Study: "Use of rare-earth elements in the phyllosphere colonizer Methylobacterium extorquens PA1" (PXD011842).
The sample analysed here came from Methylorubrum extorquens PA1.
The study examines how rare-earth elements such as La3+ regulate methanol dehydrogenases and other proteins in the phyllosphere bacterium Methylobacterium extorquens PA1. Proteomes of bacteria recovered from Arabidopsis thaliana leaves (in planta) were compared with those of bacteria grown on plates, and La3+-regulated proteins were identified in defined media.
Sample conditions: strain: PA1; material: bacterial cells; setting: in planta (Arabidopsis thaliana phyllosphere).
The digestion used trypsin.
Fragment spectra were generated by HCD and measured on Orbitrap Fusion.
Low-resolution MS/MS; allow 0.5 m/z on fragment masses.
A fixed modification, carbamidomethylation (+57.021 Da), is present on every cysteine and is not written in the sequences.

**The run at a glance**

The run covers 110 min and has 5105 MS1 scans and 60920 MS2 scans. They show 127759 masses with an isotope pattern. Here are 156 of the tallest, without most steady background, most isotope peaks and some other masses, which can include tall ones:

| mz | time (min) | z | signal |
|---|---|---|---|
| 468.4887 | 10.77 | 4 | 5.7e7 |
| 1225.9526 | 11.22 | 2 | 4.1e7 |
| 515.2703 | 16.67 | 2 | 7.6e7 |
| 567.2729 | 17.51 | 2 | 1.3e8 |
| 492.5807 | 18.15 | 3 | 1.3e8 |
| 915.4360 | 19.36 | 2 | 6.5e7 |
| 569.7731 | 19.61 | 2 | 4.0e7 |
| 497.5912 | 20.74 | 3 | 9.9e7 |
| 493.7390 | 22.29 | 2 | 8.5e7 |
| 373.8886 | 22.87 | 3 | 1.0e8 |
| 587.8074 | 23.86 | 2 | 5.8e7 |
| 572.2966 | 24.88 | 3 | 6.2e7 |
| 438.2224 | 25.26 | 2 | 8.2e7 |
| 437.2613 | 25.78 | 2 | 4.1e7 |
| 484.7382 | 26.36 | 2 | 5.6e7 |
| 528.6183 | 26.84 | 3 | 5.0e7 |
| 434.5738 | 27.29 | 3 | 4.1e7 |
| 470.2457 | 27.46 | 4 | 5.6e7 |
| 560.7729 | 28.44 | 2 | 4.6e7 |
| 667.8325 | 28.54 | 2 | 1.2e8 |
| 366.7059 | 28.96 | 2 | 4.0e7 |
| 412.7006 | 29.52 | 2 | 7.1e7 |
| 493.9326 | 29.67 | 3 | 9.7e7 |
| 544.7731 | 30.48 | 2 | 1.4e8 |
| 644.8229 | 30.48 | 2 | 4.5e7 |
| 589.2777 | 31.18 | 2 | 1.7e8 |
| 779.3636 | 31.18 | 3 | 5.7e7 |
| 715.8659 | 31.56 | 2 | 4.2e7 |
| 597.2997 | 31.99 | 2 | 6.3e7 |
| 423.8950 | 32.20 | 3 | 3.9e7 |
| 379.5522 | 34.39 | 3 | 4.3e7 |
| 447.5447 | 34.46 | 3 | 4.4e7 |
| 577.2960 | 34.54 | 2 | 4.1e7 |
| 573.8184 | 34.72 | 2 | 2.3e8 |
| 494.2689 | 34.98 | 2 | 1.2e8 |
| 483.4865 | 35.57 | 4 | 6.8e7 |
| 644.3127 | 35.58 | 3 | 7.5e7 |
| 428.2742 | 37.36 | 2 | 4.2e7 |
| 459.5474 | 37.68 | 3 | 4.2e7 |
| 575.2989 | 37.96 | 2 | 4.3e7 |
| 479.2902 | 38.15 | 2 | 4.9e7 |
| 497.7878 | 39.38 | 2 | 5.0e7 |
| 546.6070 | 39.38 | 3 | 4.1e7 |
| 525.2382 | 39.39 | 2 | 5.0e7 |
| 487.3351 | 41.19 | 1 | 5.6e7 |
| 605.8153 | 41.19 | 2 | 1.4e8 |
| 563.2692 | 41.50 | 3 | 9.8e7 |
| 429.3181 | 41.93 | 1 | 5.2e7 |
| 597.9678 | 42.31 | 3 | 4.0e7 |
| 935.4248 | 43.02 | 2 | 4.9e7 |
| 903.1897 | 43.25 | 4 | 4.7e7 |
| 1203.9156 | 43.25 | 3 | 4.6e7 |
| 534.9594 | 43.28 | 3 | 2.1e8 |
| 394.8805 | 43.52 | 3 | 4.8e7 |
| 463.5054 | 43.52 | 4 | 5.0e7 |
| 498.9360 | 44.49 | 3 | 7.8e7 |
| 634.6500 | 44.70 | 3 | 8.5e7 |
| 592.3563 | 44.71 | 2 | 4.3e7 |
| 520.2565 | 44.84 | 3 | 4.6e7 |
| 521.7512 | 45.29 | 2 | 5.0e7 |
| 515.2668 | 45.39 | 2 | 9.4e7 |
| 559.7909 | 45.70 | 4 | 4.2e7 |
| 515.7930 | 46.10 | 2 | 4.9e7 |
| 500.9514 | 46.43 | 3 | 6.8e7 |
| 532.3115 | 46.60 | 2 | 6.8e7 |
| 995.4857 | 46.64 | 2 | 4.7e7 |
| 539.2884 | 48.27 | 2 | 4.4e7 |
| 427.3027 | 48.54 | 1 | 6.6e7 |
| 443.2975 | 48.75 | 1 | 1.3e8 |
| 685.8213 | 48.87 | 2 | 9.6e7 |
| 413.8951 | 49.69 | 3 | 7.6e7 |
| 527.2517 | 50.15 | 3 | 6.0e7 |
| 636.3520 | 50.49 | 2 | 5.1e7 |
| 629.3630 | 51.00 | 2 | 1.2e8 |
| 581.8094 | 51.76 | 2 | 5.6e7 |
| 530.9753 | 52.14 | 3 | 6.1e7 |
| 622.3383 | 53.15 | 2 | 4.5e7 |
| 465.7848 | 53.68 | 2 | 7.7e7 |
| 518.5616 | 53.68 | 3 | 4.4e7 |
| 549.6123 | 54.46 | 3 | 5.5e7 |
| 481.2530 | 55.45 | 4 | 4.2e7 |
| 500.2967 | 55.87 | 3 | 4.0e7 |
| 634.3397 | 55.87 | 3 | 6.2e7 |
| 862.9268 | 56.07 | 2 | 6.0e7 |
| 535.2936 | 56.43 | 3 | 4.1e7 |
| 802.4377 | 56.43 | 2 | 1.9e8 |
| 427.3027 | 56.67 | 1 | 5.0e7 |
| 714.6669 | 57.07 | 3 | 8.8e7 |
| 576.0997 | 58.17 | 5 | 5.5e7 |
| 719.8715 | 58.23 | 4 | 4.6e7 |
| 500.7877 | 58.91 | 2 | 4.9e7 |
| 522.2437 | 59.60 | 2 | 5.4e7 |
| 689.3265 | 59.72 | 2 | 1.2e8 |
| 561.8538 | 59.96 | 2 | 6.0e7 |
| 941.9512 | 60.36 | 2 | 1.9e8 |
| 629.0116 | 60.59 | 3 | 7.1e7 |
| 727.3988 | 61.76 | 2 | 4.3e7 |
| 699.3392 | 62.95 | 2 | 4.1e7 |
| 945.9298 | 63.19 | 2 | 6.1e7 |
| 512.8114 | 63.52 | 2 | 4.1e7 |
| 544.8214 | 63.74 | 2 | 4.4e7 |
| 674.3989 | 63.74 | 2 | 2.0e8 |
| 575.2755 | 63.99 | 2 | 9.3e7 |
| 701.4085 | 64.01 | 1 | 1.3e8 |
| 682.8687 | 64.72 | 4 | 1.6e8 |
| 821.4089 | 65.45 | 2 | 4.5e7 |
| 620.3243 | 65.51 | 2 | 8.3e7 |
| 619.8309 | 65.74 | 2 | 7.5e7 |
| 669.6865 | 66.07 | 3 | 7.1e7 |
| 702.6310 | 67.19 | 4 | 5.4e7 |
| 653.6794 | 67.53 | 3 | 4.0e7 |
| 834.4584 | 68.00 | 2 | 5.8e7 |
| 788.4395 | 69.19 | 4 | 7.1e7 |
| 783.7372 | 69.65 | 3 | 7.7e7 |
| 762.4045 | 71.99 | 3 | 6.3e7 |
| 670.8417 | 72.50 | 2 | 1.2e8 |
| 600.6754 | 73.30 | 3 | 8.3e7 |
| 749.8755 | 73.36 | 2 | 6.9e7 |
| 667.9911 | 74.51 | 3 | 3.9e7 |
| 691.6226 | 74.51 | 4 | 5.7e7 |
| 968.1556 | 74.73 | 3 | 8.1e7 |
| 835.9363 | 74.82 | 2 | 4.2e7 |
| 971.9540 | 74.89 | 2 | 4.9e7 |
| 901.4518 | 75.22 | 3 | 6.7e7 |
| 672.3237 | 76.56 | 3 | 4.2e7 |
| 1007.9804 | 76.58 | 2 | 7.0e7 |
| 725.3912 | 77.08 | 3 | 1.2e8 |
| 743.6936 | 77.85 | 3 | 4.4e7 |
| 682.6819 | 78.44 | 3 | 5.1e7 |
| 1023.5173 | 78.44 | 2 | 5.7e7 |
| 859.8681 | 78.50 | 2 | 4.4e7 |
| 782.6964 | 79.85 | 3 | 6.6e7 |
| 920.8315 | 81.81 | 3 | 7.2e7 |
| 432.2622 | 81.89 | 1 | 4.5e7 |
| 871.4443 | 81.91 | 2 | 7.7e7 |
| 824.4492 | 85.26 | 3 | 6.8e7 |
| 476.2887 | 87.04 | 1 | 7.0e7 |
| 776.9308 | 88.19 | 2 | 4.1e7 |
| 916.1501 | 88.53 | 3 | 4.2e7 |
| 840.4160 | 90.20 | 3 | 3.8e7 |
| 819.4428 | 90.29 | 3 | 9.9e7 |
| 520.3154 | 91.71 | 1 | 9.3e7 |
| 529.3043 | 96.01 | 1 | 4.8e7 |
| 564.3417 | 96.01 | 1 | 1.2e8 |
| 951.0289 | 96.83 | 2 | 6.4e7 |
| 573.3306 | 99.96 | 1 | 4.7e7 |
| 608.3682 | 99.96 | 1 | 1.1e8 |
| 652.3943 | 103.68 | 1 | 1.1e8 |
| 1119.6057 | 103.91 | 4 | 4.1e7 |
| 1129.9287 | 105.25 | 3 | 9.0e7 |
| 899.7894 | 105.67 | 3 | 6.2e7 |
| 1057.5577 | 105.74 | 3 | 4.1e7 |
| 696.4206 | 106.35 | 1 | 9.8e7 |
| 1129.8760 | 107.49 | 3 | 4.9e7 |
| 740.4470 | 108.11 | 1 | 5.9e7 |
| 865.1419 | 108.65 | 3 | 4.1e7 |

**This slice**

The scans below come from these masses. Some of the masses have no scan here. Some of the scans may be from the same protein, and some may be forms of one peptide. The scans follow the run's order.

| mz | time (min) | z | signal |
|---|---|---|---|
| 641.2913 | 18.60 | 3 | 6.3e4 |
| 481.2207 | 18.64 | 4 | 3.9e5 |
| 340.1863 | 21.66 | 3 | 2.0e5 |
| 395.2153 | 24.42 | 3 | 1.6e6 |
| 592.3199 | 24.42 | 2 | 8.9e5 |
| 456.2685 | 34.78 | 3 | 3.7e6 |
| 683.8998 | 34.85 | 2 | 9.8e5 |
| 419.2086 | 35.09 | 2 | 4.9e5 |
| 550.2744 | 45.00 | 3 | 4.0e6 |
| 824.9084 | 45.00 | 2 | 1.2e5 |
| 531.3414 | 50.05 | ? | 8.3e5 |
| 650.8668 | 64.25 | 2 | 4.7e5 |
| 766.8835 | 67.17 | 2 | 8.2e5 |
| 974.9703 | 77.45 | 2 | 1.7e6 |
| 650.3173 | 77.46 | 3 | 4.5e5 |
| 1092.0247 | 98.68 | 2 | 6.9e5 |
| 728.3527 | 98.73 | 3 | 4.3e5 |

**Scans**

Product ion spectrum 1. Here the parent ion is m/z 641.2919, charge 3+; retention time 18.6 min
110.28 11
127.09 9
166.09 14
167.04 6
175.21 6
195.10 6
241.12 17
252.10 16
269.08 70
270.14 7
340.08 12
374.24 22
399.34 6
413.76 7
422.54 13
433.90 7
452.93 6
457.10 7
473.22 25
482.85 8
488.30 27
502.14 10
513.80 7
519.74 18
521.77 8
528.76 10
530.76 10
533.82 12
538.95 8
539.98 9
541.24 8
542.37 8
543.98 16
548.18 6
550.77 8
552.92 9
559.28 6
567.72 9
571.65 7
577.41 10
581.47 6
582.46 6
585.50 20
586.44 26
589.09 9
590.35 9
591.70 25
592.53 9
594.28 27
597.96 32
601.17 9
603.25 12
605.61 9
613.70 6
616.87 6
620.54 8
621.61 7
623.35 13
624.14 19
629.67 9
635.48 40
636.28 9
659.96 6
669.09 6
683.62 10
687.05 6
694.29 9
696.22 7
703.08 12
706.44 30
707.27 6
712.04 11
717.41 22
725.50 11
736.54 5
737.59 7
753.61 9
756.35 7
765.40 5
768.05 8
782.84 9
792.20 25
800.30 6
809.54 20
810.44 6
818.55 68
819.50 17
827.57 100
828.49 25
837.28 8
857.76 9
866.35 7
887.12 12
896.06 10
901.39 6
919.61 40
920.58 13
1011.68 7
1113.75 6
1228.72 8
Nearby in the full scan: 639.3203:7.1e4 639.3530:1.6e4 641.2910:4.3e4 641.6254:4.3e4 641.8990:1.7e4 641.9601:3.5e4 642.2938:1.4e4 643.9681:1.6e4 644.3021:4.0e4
Peak labels:
175.21: y1 +R
374.24: y4 +GAA
473.22: y5 +V
586.44: y6 +L
717.41: y7 +M
818.55: y8 +T
919.61: y9 +T
1113.75: y11 +GH
1228.72: y12 +D
683.62: y13^2+ +H
712.04: y14^2+ +G
792.20: y15^2+ +C
827.57: y16^2+ +A
896.06: y17^2+ +H
597.96: y17^3+
269.08: b2 +MH
340.08: b3 +A
694.29: b6 +CGH
866.35: b8 +DG
433.90: b8^2+
502.14: b9^2+ +H
552.92: b10^2+ +T
603.25: b11^2+ +T
669.09: b12^2+ +M
725.50: b13^2+ +L
543.98: b10-18^2+
594.28: b11-18^2+
241.12: a2
635.48: precursor-18^3+
110.28: immonium H
819.50: y8 M+1
920.58: y9 M+1
Possible sequences:
1. MHACGHDGHTTMLVGAAR (prob. 99%)

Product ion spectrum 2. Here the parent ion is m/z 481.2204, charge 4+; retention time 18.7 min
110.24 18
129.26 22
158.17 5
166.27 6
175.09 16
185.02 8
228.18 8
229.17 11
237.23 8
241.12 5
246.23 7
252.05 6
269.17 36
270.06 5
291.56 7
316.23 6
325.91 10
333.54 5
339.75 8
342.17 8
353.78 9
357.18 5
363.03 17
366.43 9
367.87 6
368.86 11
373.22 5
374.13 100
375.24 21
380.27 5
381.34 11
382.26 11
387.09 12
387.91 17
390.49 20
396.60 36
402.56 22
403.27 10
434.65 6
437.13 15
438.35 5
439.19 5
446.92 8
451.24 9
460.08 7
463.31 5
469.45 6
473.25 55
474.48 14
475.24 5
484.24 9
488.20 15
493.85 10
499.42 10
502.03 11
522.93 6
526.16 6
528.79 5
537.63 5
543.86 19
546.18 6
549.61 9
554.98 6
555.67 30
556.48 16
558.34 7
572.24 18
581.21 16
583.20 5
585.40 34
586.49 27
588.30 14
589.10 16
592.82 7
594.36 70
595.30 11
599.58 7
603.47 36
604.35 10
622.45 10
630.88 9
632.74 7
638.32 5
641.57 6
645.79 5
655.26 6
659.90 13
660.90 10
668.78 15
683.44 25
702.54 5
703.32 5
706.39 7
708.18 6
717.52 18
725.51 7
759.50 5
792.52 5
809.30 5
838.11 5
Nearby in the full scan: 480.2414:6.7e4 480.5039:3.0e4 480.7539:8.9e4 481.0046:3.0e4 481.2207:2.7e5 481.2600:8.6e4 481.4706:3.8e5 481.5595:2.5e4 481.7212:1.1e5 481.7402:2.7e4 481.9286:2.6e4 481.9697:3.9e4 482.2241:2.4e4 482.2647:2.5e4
The same neutral mass as scan 1, in a different charge state and at about the same time. Recurring here: that scan's b11^2+, b12^2+, b13^2+, y1, y4, y5, y7 and y13^2+.
Peak labels:
175.09: y1 +R
246.23: y2 +A
374.13: y4 +GA
473.25: y5 +V
237.23: y5^2+
717.52: y7 +ML
683.44: y13^2+
269.17: b2 +MH
809.30: b7
603.47: b11^2+
668.78: b12^2+ +M
725.51: b13^2+ +L
229.17: y2-17
543.86: b10-18^2+
594.36: b11-18^2+
659.90: b12-18^2+
241.12: a2
110.24: immonium H
375.24: y4 M+1
Possible sequences:
1. MHACGHDGHTTMLVGAAR (prob. 99%)

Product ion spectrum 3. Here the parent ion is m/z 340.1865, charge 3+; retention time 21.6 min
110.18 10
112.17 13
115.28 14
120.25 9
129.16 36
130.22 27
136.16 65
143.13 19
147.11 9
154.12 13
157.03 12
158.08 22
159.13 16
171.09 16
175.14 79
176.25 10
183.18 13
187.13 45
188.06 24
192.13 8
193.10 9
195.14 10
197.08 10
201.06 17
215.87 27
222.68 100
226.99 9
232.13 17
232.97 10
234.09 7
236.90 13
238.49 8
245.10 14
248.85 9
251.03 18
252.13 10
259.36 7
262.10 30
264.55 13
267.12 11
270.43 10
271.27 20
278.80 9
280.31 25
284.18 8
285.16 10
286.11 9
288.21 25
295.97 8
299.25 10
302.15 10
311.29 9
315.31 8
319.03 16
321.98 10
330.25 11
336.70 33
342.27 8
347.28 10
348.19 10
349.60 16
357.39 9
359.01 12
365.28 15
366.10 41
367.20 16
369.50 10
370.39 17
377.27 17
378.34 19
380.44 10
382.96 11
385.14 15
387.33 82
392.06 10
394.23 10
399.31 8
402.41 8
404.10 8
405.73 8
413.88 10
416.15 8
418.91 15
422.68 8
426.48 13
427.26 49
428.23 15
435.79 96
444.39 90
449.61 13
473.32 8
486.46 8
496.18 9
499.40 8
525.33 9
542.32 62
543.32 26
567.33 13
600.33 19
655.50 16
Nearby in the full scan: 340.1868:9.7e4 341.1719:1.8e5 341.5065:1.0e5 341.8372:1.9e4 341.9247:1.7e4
Peak labels:
175.14: y1 +R
222.68: y3^2+ +RI
280.31: y4^2+ +D
187.13: y4^3+
336.70: y5^2+ +I
387.33: y6^2+ +T
347.28: b3 +MNT
366.10: b6^2+ +IDR
422.68: b7^2+ +I
288.21: y2 or b5^2+
444.39: y3 or y7^2+
Possible sequences:
1. MNTIDRIR (prob. 99%)

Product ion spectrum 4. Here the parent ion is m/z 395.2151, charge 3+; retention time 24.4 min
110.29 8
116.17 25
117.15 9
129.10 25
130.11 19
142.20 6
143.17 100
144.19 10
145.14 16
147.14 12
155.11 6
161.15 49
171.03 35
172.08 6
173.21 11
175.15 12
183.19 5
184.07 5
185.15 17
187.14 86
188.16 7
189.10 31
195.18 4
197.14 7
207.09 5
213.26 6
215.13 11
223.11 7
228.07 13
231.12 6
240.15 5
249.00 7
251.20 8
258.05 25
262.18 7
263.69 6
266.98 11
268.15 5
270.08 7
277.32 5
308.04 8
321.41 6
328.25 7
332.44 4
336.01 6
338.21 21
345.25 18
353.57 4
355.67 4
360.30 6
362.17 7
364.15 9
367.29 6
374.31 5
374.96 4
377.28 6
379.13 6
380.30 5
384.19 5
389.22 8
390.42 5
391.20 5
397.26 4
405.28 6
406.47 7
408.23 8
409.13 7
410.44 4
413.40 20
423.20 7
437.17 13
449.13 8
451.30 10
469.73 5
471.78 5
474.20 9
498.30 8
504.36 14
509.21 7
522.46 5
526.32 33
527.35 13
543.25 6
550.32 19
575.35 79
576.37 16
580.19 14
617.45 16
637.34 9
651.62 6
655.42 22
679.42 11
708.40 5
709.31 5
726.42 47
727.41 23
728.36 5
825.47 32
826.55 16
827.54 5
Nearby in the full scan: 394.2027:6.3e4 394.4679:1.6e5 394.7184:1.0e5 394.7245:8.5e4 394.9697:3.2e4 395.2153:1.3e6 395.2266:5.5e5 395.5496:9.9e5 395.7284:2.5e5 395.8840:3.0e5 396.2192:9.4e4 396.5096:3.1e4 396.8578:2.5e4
Peak labels:
147.14: y1 +K
389.22: y3 +LE
526.32: y4 +H
655.42: y5 +E
328.25: y5^2+
726.42: y6 +A
825.47: y7 +V
413.40: y7^2+
498.30: y9^2+ +GI
189.10: b2 +TS
129.10: y1-18
637.34: y5-18
228.07: b3-18
161.15: a2
527.35: y4 M+1
727.41: y6 M+1
826.55: y7 M+1
Possible sequences:
1. TSGIVAEHLEK (prob. 99%)

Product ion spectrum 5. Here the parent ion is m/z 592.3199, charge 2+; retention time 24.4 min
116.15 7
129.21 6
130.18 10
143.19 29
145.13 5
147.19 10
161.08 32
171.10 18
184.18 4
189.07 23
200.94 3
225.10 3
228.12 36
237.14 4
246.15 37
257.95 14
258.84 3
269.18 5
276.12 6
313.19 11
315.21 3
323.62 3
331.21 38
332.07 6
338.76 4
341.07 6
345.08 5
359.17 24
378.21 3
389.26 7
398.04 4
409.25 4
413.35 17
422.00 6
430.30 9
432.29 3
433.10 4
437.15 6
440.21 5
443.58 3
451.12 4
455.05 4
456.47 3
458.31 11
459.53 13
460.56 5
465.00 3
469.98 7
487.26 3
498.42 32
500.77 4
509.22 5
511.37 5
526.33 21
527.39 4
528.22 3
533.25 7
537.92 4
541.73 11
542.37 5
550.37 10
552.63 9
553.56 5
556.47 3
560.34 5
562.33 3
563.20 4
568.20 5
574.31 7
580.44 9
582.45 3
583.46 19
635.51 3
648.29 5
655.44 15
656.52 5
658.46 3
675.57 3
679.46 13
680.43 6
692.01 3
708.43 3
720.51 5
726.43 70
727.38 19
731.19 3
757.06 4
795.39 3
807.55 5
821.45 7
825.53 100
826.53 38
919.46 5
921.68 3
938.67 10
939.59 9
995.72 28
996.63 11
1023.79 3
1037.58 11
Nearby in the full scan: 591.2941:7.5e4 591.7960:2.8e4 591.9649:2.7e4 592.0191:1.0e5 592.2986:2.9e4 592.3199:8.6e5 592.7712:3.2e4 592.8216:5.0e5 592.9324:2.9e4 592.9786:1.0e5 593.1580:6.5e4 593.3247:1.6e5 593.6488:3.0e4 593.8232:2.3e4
The same neutral mass as scan 4, at another charge and at about the same time. Recurring here: that scan's y1, y3, y4, y5, y6, y7, y7^2+ and y9^2+.
Peak labels:
147.19: y1 +K
276.12: y2 +E
389.26: y3 +L
526.33: y4 +H
655.44: y5 +E
726.43: y6 +A
825.53: y7 +V
413.35: y7^2+
938.67: y8 +I
995.72: y9 +G
498.42: y9^2+
189.07: b2 +TS
246.15: b3 +G
359.17: b4 +I
458.31: b5 +V
658.46: b7 +AE
795.39: b8 +H
1037.58: b10 +LE
130.18: y1-17
708.43: y6-18
807.55: y7-18
171.10: b2-18
228.12: b3-18
440.21: b5-18
511.37: b6-18
161.08: a2
331.21: a4
430.30: a5
583.46: precursor-18^2+
527.39: y4 M+1
656.52: y5 M+1
727.38: y6 M+1
826.53: y7 M+1
996.63: y9 M+1
Possible sequences:
1. TSGIVAEHLEK (prob. 99%)

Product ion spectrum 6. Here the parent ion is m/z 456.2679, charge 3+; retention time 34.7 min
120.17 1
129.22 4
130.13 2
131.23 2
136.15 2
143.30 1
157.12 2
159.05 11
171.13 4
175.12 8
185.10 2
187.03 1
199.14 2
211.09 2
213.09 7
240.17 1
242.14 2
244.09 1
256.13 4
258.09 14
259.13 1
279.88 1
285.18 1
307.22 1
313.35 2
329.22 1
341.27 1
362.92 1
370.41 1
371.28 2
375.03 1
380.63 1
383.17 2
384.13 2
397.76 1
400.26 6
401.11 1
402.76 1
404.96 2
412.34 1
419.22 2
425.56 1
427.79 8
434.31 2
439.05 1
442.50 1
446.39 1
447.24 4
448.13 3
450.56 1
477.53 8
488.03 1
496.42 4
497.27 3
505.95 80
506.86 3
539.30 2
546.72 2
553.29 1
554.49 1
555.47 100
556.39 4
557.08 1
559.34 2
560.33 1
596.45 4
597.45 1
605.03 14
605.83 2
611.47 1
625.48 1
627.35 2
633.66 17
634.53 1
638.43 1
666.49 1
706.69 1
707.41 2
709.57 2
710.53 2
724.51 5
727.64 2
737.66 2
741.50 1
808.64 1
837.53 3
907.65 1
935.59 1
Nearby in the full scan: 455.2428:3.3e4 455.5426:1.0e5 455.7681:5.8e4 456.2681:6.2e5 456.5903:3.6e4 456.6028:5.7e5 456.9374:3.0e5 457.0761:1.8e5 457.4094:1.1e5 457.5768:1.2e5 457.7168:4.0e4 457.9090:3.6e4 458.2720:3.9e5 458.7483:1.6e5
Peak labels:
175.12: y1 +R
400.26: y4 +PGA
371.28: y7^2+ +QGR
427.79: y8^2+ +L
477.53: y9^2+ +V
505.95: y10^2+ +G
555.47: y11^2+ +V
605.03: y12^2+ +V
633.66: y13^2+ +G
159.05: b2 +TG
258.09: b3 +V
157.12: y1-18
383.17: y4-17
401.11: y4 M+1
Possible sequences:
1. TGVVGVLQGRPGAR (prob. 99%)

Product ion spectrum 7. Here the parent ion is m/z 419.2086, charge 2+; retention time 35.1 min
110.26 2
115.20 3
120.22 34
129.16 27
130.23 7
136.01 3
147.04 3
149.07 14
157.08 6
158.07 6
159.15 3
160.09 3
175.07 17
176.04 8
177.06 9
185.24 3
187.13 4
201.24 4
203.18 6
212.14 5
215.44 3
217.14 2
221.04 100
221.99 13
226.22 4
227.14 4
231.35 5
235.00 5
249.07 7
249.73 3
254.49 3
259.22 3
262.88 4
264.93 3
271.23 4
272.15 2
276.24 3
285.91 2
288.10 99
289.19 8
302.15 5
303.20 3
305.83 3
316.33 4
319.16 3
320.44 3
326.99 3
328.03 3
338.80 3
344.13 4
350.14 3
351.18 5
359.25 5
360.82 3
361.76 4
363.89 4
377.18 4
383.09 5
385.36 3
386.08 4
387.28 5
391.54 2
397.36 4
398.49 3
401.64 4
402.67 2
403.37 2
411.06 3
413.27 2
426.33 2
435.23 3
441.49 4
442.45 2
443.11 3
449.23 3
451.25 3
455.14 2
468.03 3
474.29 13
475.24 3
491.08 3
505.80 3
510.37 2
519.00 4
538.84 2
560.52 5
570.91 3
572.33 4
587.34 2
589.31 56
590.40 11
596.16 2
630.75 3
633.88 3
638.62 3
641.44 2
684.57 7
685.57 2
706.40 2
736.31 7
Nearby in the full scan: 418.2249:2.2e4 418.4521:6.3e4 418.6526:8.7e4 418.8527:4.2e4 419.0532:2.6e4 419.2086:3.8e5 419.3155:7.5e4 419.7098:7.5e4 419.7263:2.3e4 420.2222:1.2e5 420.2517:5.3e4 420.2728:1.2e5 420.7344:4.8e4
Peak labels:
175.07: y1 +R
288.10: y2 +L
474.29: y4 +AD
589.31: y5 +D
736.31: y6 +F
249.07: b2 +TF
435.23: b4 +DA
221.04: a2
120.22: immonium F
475.24: y4 M+1
590.40: y5 M+1
Possible sequences:
1. TFDADLR (prob. 99%)

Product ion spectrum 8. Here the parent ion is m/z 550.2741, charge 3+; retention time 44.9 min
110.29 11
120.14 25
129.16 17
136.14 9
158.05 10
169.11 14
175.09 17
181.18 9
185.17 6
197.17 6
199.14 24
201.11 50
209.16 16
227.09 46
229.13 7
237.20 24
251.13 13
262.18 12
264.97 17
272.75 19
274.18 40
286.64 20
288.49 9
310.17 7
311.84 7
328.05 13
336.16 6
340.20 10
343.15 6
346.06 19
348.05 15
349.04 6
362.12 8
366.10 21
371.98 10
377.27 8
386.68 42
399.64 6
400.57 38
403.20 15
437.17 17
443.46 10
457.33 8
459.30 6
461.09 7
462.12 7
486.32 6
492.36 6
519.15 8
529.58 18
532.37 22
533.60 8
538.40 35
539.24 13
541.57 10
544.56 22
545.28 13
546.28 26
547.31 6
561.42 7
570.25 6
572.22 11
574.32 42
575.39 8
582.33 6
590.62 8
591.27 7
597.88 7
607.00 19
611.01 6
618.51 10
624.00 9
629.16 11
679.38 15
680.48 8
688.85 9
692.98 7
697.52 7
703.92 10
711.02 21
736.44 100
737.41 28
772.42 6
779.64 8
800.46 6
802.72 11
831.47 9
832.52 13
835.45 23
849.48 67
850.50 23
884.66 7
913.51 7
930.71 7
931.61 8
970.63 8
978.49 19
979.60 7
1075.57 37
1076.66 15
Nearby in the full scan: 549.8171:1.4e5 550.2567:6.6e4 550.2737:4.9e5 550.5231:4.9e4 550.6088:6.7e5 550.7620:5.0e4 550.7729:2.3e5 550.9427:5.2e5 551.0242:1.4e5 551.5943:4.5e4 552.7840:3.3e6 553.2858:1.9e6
Peak labels:
175.09: y1 +R
274.18: y2 +V
403.20: y3 +E
532.37: y4 +E
679.38: y5 +F
340.20: y5^2+
736.44: y6 +G
849.48: y7 +I
978.49: y8 +E
1075.57: y9 +P
538.40: y9^2+
607.00: y10^2+ +H
711.02: y12^2+ +HA
229.13: b2 +DL
437.17: b4 +HA
574.32: b5 +H
336.16: b6^2+ +P
800.46: b7 +E
400.57: b7^2+
913.51: b8 +I
457.33: b8^2+
970.63: b9 +G
624.00: b11^2+ +FE
831.47: y7-18
597.88: y10-18^2+
201.11: a2
546.28: a5
544.56: precursor-18^3+
120.14: immonium F
575.39: b5 M+1
680.48: y5 M+1
737.41: y6 M+1
850.50: y7 M+1
979.60: y8 M+1
1076.66: y9 M+1
Possible sequences:
1. DLHAHPEIGFEEVR (prob. 99%)

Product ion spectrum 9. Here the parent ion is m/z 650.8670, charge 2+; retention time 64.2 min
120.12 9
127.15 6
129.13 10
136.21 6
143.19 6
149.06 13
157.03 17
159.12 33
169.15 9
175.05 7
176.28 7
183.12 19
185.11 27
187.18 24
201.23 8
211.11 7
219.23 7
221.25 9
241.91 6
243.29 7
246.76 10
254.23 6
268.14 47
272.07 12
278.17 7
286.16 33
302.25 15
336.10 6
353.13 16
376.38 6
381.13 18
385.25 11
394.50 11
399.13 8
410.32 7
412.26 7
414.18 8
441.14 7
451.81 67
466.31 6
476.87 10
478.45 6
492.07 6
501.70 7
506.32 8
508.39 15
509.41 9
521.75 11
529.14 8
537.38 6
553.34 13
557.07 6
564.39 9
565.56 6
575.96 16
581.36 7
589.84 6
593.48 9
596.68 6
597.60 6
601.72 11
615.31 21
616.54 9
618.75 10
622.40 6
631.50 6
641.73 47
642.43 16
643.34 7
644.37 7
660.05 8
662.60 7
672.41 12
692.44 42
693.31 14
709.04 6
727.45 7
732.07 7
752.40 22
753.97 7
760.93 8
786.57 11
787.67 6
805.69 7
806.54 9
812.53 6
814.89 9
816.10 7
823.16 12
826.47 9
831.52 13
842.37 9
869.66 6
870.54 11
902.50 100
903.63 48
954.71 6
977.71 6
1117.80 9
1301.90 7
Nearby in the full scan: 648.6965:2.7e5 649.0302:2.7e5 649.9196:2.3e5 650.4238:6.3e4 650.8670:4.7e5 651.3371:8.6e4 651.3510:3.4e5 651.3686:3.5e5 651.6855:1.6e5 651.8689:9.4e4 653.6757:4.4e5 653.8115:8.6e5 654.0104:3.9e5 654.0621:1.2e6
Peak labels:
175.05: y1 +R
272.07: y2 +P
564.39: y4 +YE
692.44: y6 +GA
902.50: y8 +PI
451.81: y8^2+
508.39: y9^2+ +L
185.11: b2 +LA
286.16: b3 +T
399.13: b4 +L
254.23: y2-18
268.14: b3-18
581.36: a6
157.03: a2 or y1-18
641.73: precursor-18^2+
136.21: immonium Y
693.31: y6 M+1
903.63: y8 M+1
Possible sequences:
1. LATLPIGAYEPR (prob. 99%)

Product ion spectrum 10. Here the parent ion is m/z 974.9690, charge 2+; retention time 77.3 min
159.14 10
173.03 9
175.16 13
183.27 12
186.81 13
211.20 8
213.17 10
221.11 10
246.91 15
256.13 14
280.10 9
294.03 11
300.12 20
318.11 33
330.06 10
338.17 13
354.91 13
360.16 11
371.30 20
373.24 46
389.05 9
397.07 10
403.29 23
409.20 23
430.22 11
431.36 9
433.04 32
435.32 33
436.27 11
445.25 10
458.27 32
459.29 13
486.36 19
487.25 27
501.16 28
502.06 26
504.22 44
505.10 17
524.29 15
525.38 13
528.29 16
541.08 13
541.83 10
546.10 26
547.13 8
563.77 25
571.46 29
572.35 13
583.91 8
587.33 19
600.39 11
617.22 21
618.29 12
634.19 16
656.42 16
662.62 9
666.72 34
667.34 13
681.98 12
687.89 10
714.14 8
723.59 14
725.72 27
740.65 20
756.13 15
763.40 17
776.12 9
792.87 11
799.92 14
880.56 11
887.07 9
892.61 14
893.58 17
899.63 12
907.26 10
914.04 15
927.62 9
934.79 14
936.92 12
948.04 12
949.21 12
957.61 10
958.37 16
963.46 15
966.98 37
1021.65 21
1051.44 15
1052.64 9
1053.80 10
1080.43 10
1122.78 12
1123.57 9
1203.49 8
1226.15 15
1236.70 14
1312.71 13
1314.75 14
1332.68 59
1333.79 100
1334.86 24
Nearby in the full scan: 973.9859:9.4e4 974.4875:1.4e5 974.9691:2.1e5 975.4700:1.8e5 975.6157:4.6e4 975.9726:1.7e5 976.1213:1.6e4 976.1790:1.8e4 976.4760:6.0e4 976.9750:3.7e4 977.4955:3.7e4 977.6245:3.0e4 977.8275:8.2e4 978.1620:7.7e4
Peak labels:
175.16: y1 +R
338.17: y2 +Y
435.32: y3 +P
763.40: y6 +TNL
1021.65: y8 +EE
1332.68: y11 +PIT
666.72: y11^2+
723.59: y12^2+ +L
318.11: b3 +ADM
433.04: b4 +D
504.22: b5 +A
617.22: b6 +L
300.12: b3-18
159.14: a2
436.27: y3 M+1
505.10: b5 M+1
Possible sequences:
1. ADMDALPITEETNLPYR (prob. 99%)

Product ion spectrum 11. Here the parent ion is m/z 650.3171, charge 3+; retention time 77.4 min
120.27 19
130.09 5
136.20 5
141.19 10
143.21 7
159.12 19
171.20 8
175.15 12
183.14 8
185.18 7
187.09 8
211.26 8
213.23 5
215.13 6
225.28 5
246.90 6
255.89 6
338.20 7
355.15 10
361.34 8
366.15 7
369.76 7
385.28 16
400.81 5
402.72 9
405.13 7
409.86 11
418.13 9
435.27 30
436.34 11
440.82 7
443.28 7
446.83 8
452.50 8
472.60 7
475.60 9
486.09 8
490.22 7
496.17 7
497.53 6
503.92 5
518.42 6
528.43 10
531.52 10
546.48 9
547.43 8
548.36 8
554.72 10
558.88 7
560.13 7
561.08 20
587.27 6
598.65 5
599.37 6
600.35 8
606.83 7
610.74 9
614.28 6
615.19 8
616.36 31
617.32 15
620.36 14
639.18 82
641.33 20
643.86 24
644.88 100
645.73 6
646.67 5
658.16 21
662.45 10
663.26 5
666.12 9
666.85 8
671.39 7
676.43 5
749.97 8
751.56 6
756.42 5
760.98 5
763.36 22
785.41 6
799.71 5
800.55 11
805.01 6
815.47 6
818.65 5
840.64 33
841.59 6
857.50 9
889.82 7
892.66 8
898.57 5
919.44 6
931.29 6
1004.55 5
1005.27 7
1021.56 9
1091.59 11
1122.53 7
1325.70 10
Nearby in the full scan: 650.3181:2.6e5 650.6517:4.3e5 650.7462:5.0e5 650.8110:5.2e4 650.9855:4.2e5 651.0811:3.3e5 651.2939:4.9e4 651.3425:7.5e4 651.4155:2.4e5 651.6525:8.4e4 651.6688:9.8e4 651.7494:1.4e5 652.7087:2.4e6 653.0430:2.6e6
The same neutral mass as scan 10, in a different charge state and at about the same time. Recurring here: that scan's y1, y2, y3, y6, y8 and y11^2+.
Peak labels:
175.15: y1 +R
338.20: y2 +Y
435.27: y3 +P
662.45: y5 +NL
763.36: y6 +T
892.66: y7 +E
446.83: y7^2+
1021.56: y8 +E
1122.53: y9 +T
666.85: y11^2+ +PI
187.09: b2 +AD
599.37: b6-18
159.12: a2
136.20: immonium Y
436.34: y3 M+1
663.26: y5 M+1
Possible sequences:
1. ADMDALPITEETNLPYR (prob. 99%)

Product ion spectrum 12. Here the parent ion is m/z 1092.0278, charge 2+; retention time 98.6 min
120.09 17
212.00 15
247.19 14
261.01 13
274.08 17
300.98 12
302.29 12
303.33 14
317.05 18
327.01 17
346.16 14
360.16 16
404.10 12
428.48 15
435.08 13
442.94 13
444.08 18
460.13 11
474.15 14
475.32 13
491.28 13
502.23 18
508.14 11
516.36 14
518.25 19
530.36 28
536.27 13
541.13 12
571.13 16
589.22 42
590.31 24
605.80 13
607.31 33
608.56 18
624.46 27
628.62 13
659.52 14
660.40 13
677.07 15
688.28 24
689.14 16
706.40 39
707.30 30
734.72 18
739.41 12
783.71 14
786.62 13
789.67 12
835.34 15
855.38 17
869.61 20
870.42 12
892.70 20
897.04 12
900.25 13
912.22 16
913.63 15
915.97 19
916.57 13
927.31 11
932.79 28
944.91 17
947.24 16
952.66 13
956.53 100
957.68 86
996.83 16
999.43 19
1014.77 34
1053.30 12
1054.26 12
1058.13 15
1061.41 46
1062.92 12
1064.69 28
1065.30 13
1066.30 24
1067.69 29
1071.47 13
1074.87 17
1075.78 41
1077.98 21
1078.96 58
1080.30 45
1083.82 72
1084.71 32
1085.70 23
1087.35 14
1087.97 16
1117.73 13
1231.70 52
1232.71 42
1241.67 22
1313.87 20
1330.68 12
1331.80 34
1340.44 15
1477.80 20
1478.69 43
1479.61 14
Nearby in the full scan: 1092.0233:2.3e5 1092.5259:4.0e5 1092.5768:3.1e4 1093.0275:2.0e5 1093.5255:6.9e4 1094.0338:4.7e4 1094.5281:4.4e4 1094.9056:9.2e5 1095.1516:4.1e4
Peak labels:
303.33: y3 +GAR
530.36: y6 +GLG
659.52: y7 +E
956.53: y10 +PAE
1231.70: y12 +FQ
1330.68: y13 +V
1477.80: y14 +F
739.41: y14^2+
435.08: b4
536.27: b5 +T
607.31: b6 +A
706.40: b7 +V
518.25: b5-18
589.22: b6-18
688.28: b7-18
835.34: b8-18
360.16: b3-18 or y4
120.09: immonium F
1232.71: y12 M+1
Possible sequences:
1. DFDGTAVFVFQPAEEGLGGAR (prob. 99%)

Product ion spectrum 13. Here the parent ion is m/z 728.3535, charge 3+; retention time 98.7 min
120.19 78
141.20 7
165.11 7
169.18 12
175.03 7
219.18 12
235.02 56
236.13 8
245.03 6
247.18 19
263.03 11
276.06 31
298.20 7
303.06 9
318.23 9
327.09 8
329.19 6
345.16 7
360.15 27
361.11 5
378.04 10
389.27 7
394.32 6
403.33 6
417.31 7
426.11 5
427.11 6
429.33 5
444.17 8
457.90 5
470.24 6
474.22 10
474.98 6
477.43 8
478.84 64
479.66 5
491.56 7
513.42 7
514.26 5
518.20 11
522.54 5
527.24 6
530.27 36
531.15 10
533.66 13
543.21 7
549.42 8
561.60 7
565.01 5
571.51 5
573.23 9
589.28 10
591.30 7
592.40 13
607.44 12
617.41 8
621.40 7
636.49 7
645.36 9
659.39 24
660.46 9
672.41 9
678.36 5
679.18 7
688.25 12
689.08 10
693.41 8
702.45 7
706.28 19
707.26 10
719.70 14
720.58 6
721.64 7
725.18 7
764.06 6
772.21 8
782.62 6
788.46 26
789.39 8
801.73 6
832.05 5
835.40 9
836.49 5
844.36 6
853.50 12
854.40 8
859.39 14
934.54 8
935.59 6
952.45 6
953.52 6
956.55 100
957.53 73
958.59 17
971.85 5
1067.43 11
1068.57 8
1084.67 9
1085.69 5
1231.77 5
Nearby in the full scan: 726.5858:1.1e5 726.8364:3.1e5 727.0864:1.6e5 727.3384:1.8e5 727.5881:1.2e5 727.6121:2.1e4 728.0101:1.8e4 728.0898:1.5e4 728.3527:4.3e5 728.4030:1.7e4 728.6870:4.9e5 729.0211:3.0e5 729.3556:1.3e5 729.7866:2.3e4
Same neutral mass as scan 12, in a different charge state and at about the same time. The peaks in common include scan 12's b7, y3, y6, y7, y10 and y12.
Peak labels:
175.03: y1 +R
303.06: y3 +GA
530.27: y6 +GLG
659.39: y7 +E
788.46: y8 +E
859.39: y9 +A
956.55: y10 +P
478.84: y10^2+
1084.67: y11 +Q
1231.77: y12 +F
263.03: b2 +DF
378.04: b3 +D
706.28: b7
853.50: b8 +F
952.45: b9 +V
518.20: b5-18
589.28: b6-18
688.25: b7-18
835.40: b8-18
934.54: b9-18
235.02: a2
360.15: y4 or b3-18
607.44: b6 or y12-18^2+
120.19: immonium F
531.15: y6 M+1
660.46: y7 M+1
707.26: b7 M+1
789.39: y8 M+1
836.49: b8-18 M+1
854.40: b8 M+1
935.59: b9-18 M+1
957.53: y10 M+1
1085.69: y11 M+1
Possible sequences:
1. DFDGTAVFVFQPAEEGLGGAR (prob. 99%)

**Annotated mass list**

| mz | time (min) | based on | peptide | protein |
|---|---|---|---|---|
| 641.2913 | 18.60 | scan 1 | MHACGHDGHTTMLVGAAR | Amidohydrolase (A0AAX3WFU3) |
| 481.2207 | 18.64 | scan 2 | MHACGHDGHTTMLVGAAR | Amidohydrolase (A0AAX3WFU3) |
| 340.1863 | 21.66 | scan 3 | MNTIDRIR | Amidohydrolase (A0AAX3WFU3) |
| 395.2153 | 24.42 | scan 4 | TSGIVAEHLEK | Amidohydrolase (A0AAX3WFU3) |
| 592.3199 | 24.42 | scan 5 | TSGIVAEHLEK | Amidohydrolase (A0AAX3WFU3) |
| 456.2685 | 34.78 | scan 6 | TGVVGVLQGRPGAR | Amidohydrolase (A0AAX3WFU3) |
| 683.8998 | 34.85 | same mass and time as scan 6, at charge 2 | TGVVGVLQGRPGAR | Amidohydrolase (A0AAX3WFU3) |
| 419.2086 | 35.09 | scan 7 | TFDADLR | Amidohydrolase (A0AAX3WFU3) |
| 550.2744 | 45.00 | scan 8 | DLHAHPEIGFEEVR | Amidohydrolase (A0AAX3WFU3) |
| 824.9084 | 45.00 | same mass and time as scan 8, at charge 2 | DLHAHPEIGFEEVR | Amidohydrolase (A0AAX3WFU3) |
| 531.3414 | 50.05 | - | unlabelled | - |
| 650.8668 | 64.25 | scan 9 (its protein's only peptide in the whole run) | LATLPIGAYEPR | MBL fold metallo-hydrolase (A0AAX3WGL1) (rests on one peptide) |
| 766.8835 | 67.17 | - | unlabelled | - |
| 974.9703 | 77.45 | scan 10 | ADMDALPITEETNLPYR | Amidohydrolase (A0AAX3WFU3) |
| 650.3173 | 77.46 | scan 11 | ADMDALPITEETNLPYR | Amidohydrolase (A0AAX3WFU3) |
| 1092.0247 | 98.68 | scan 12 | DFDGTAVFVFQPAEEGLGGAR | Amidohydrolase (A0AAX3WFU3) |
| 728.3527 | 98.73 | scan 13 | DFDGTAVFVFQPAEEGLGGAR | Amidohydrolase (A0AAX3WFU3) |

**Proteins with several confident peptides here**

- Scans 1, 2, 3, 4, 5, 6, 7, 8, 10, 11, 12 and 13: 8 peptides of Amidohydrolase (KEC54_24150, A0AAX3WFU3, Methylorubrum extorquens). These scans cover residues 1-8, 20-44, 56-69, 75-91, 98-115, 122-142 and 259-265 of its 385 residues.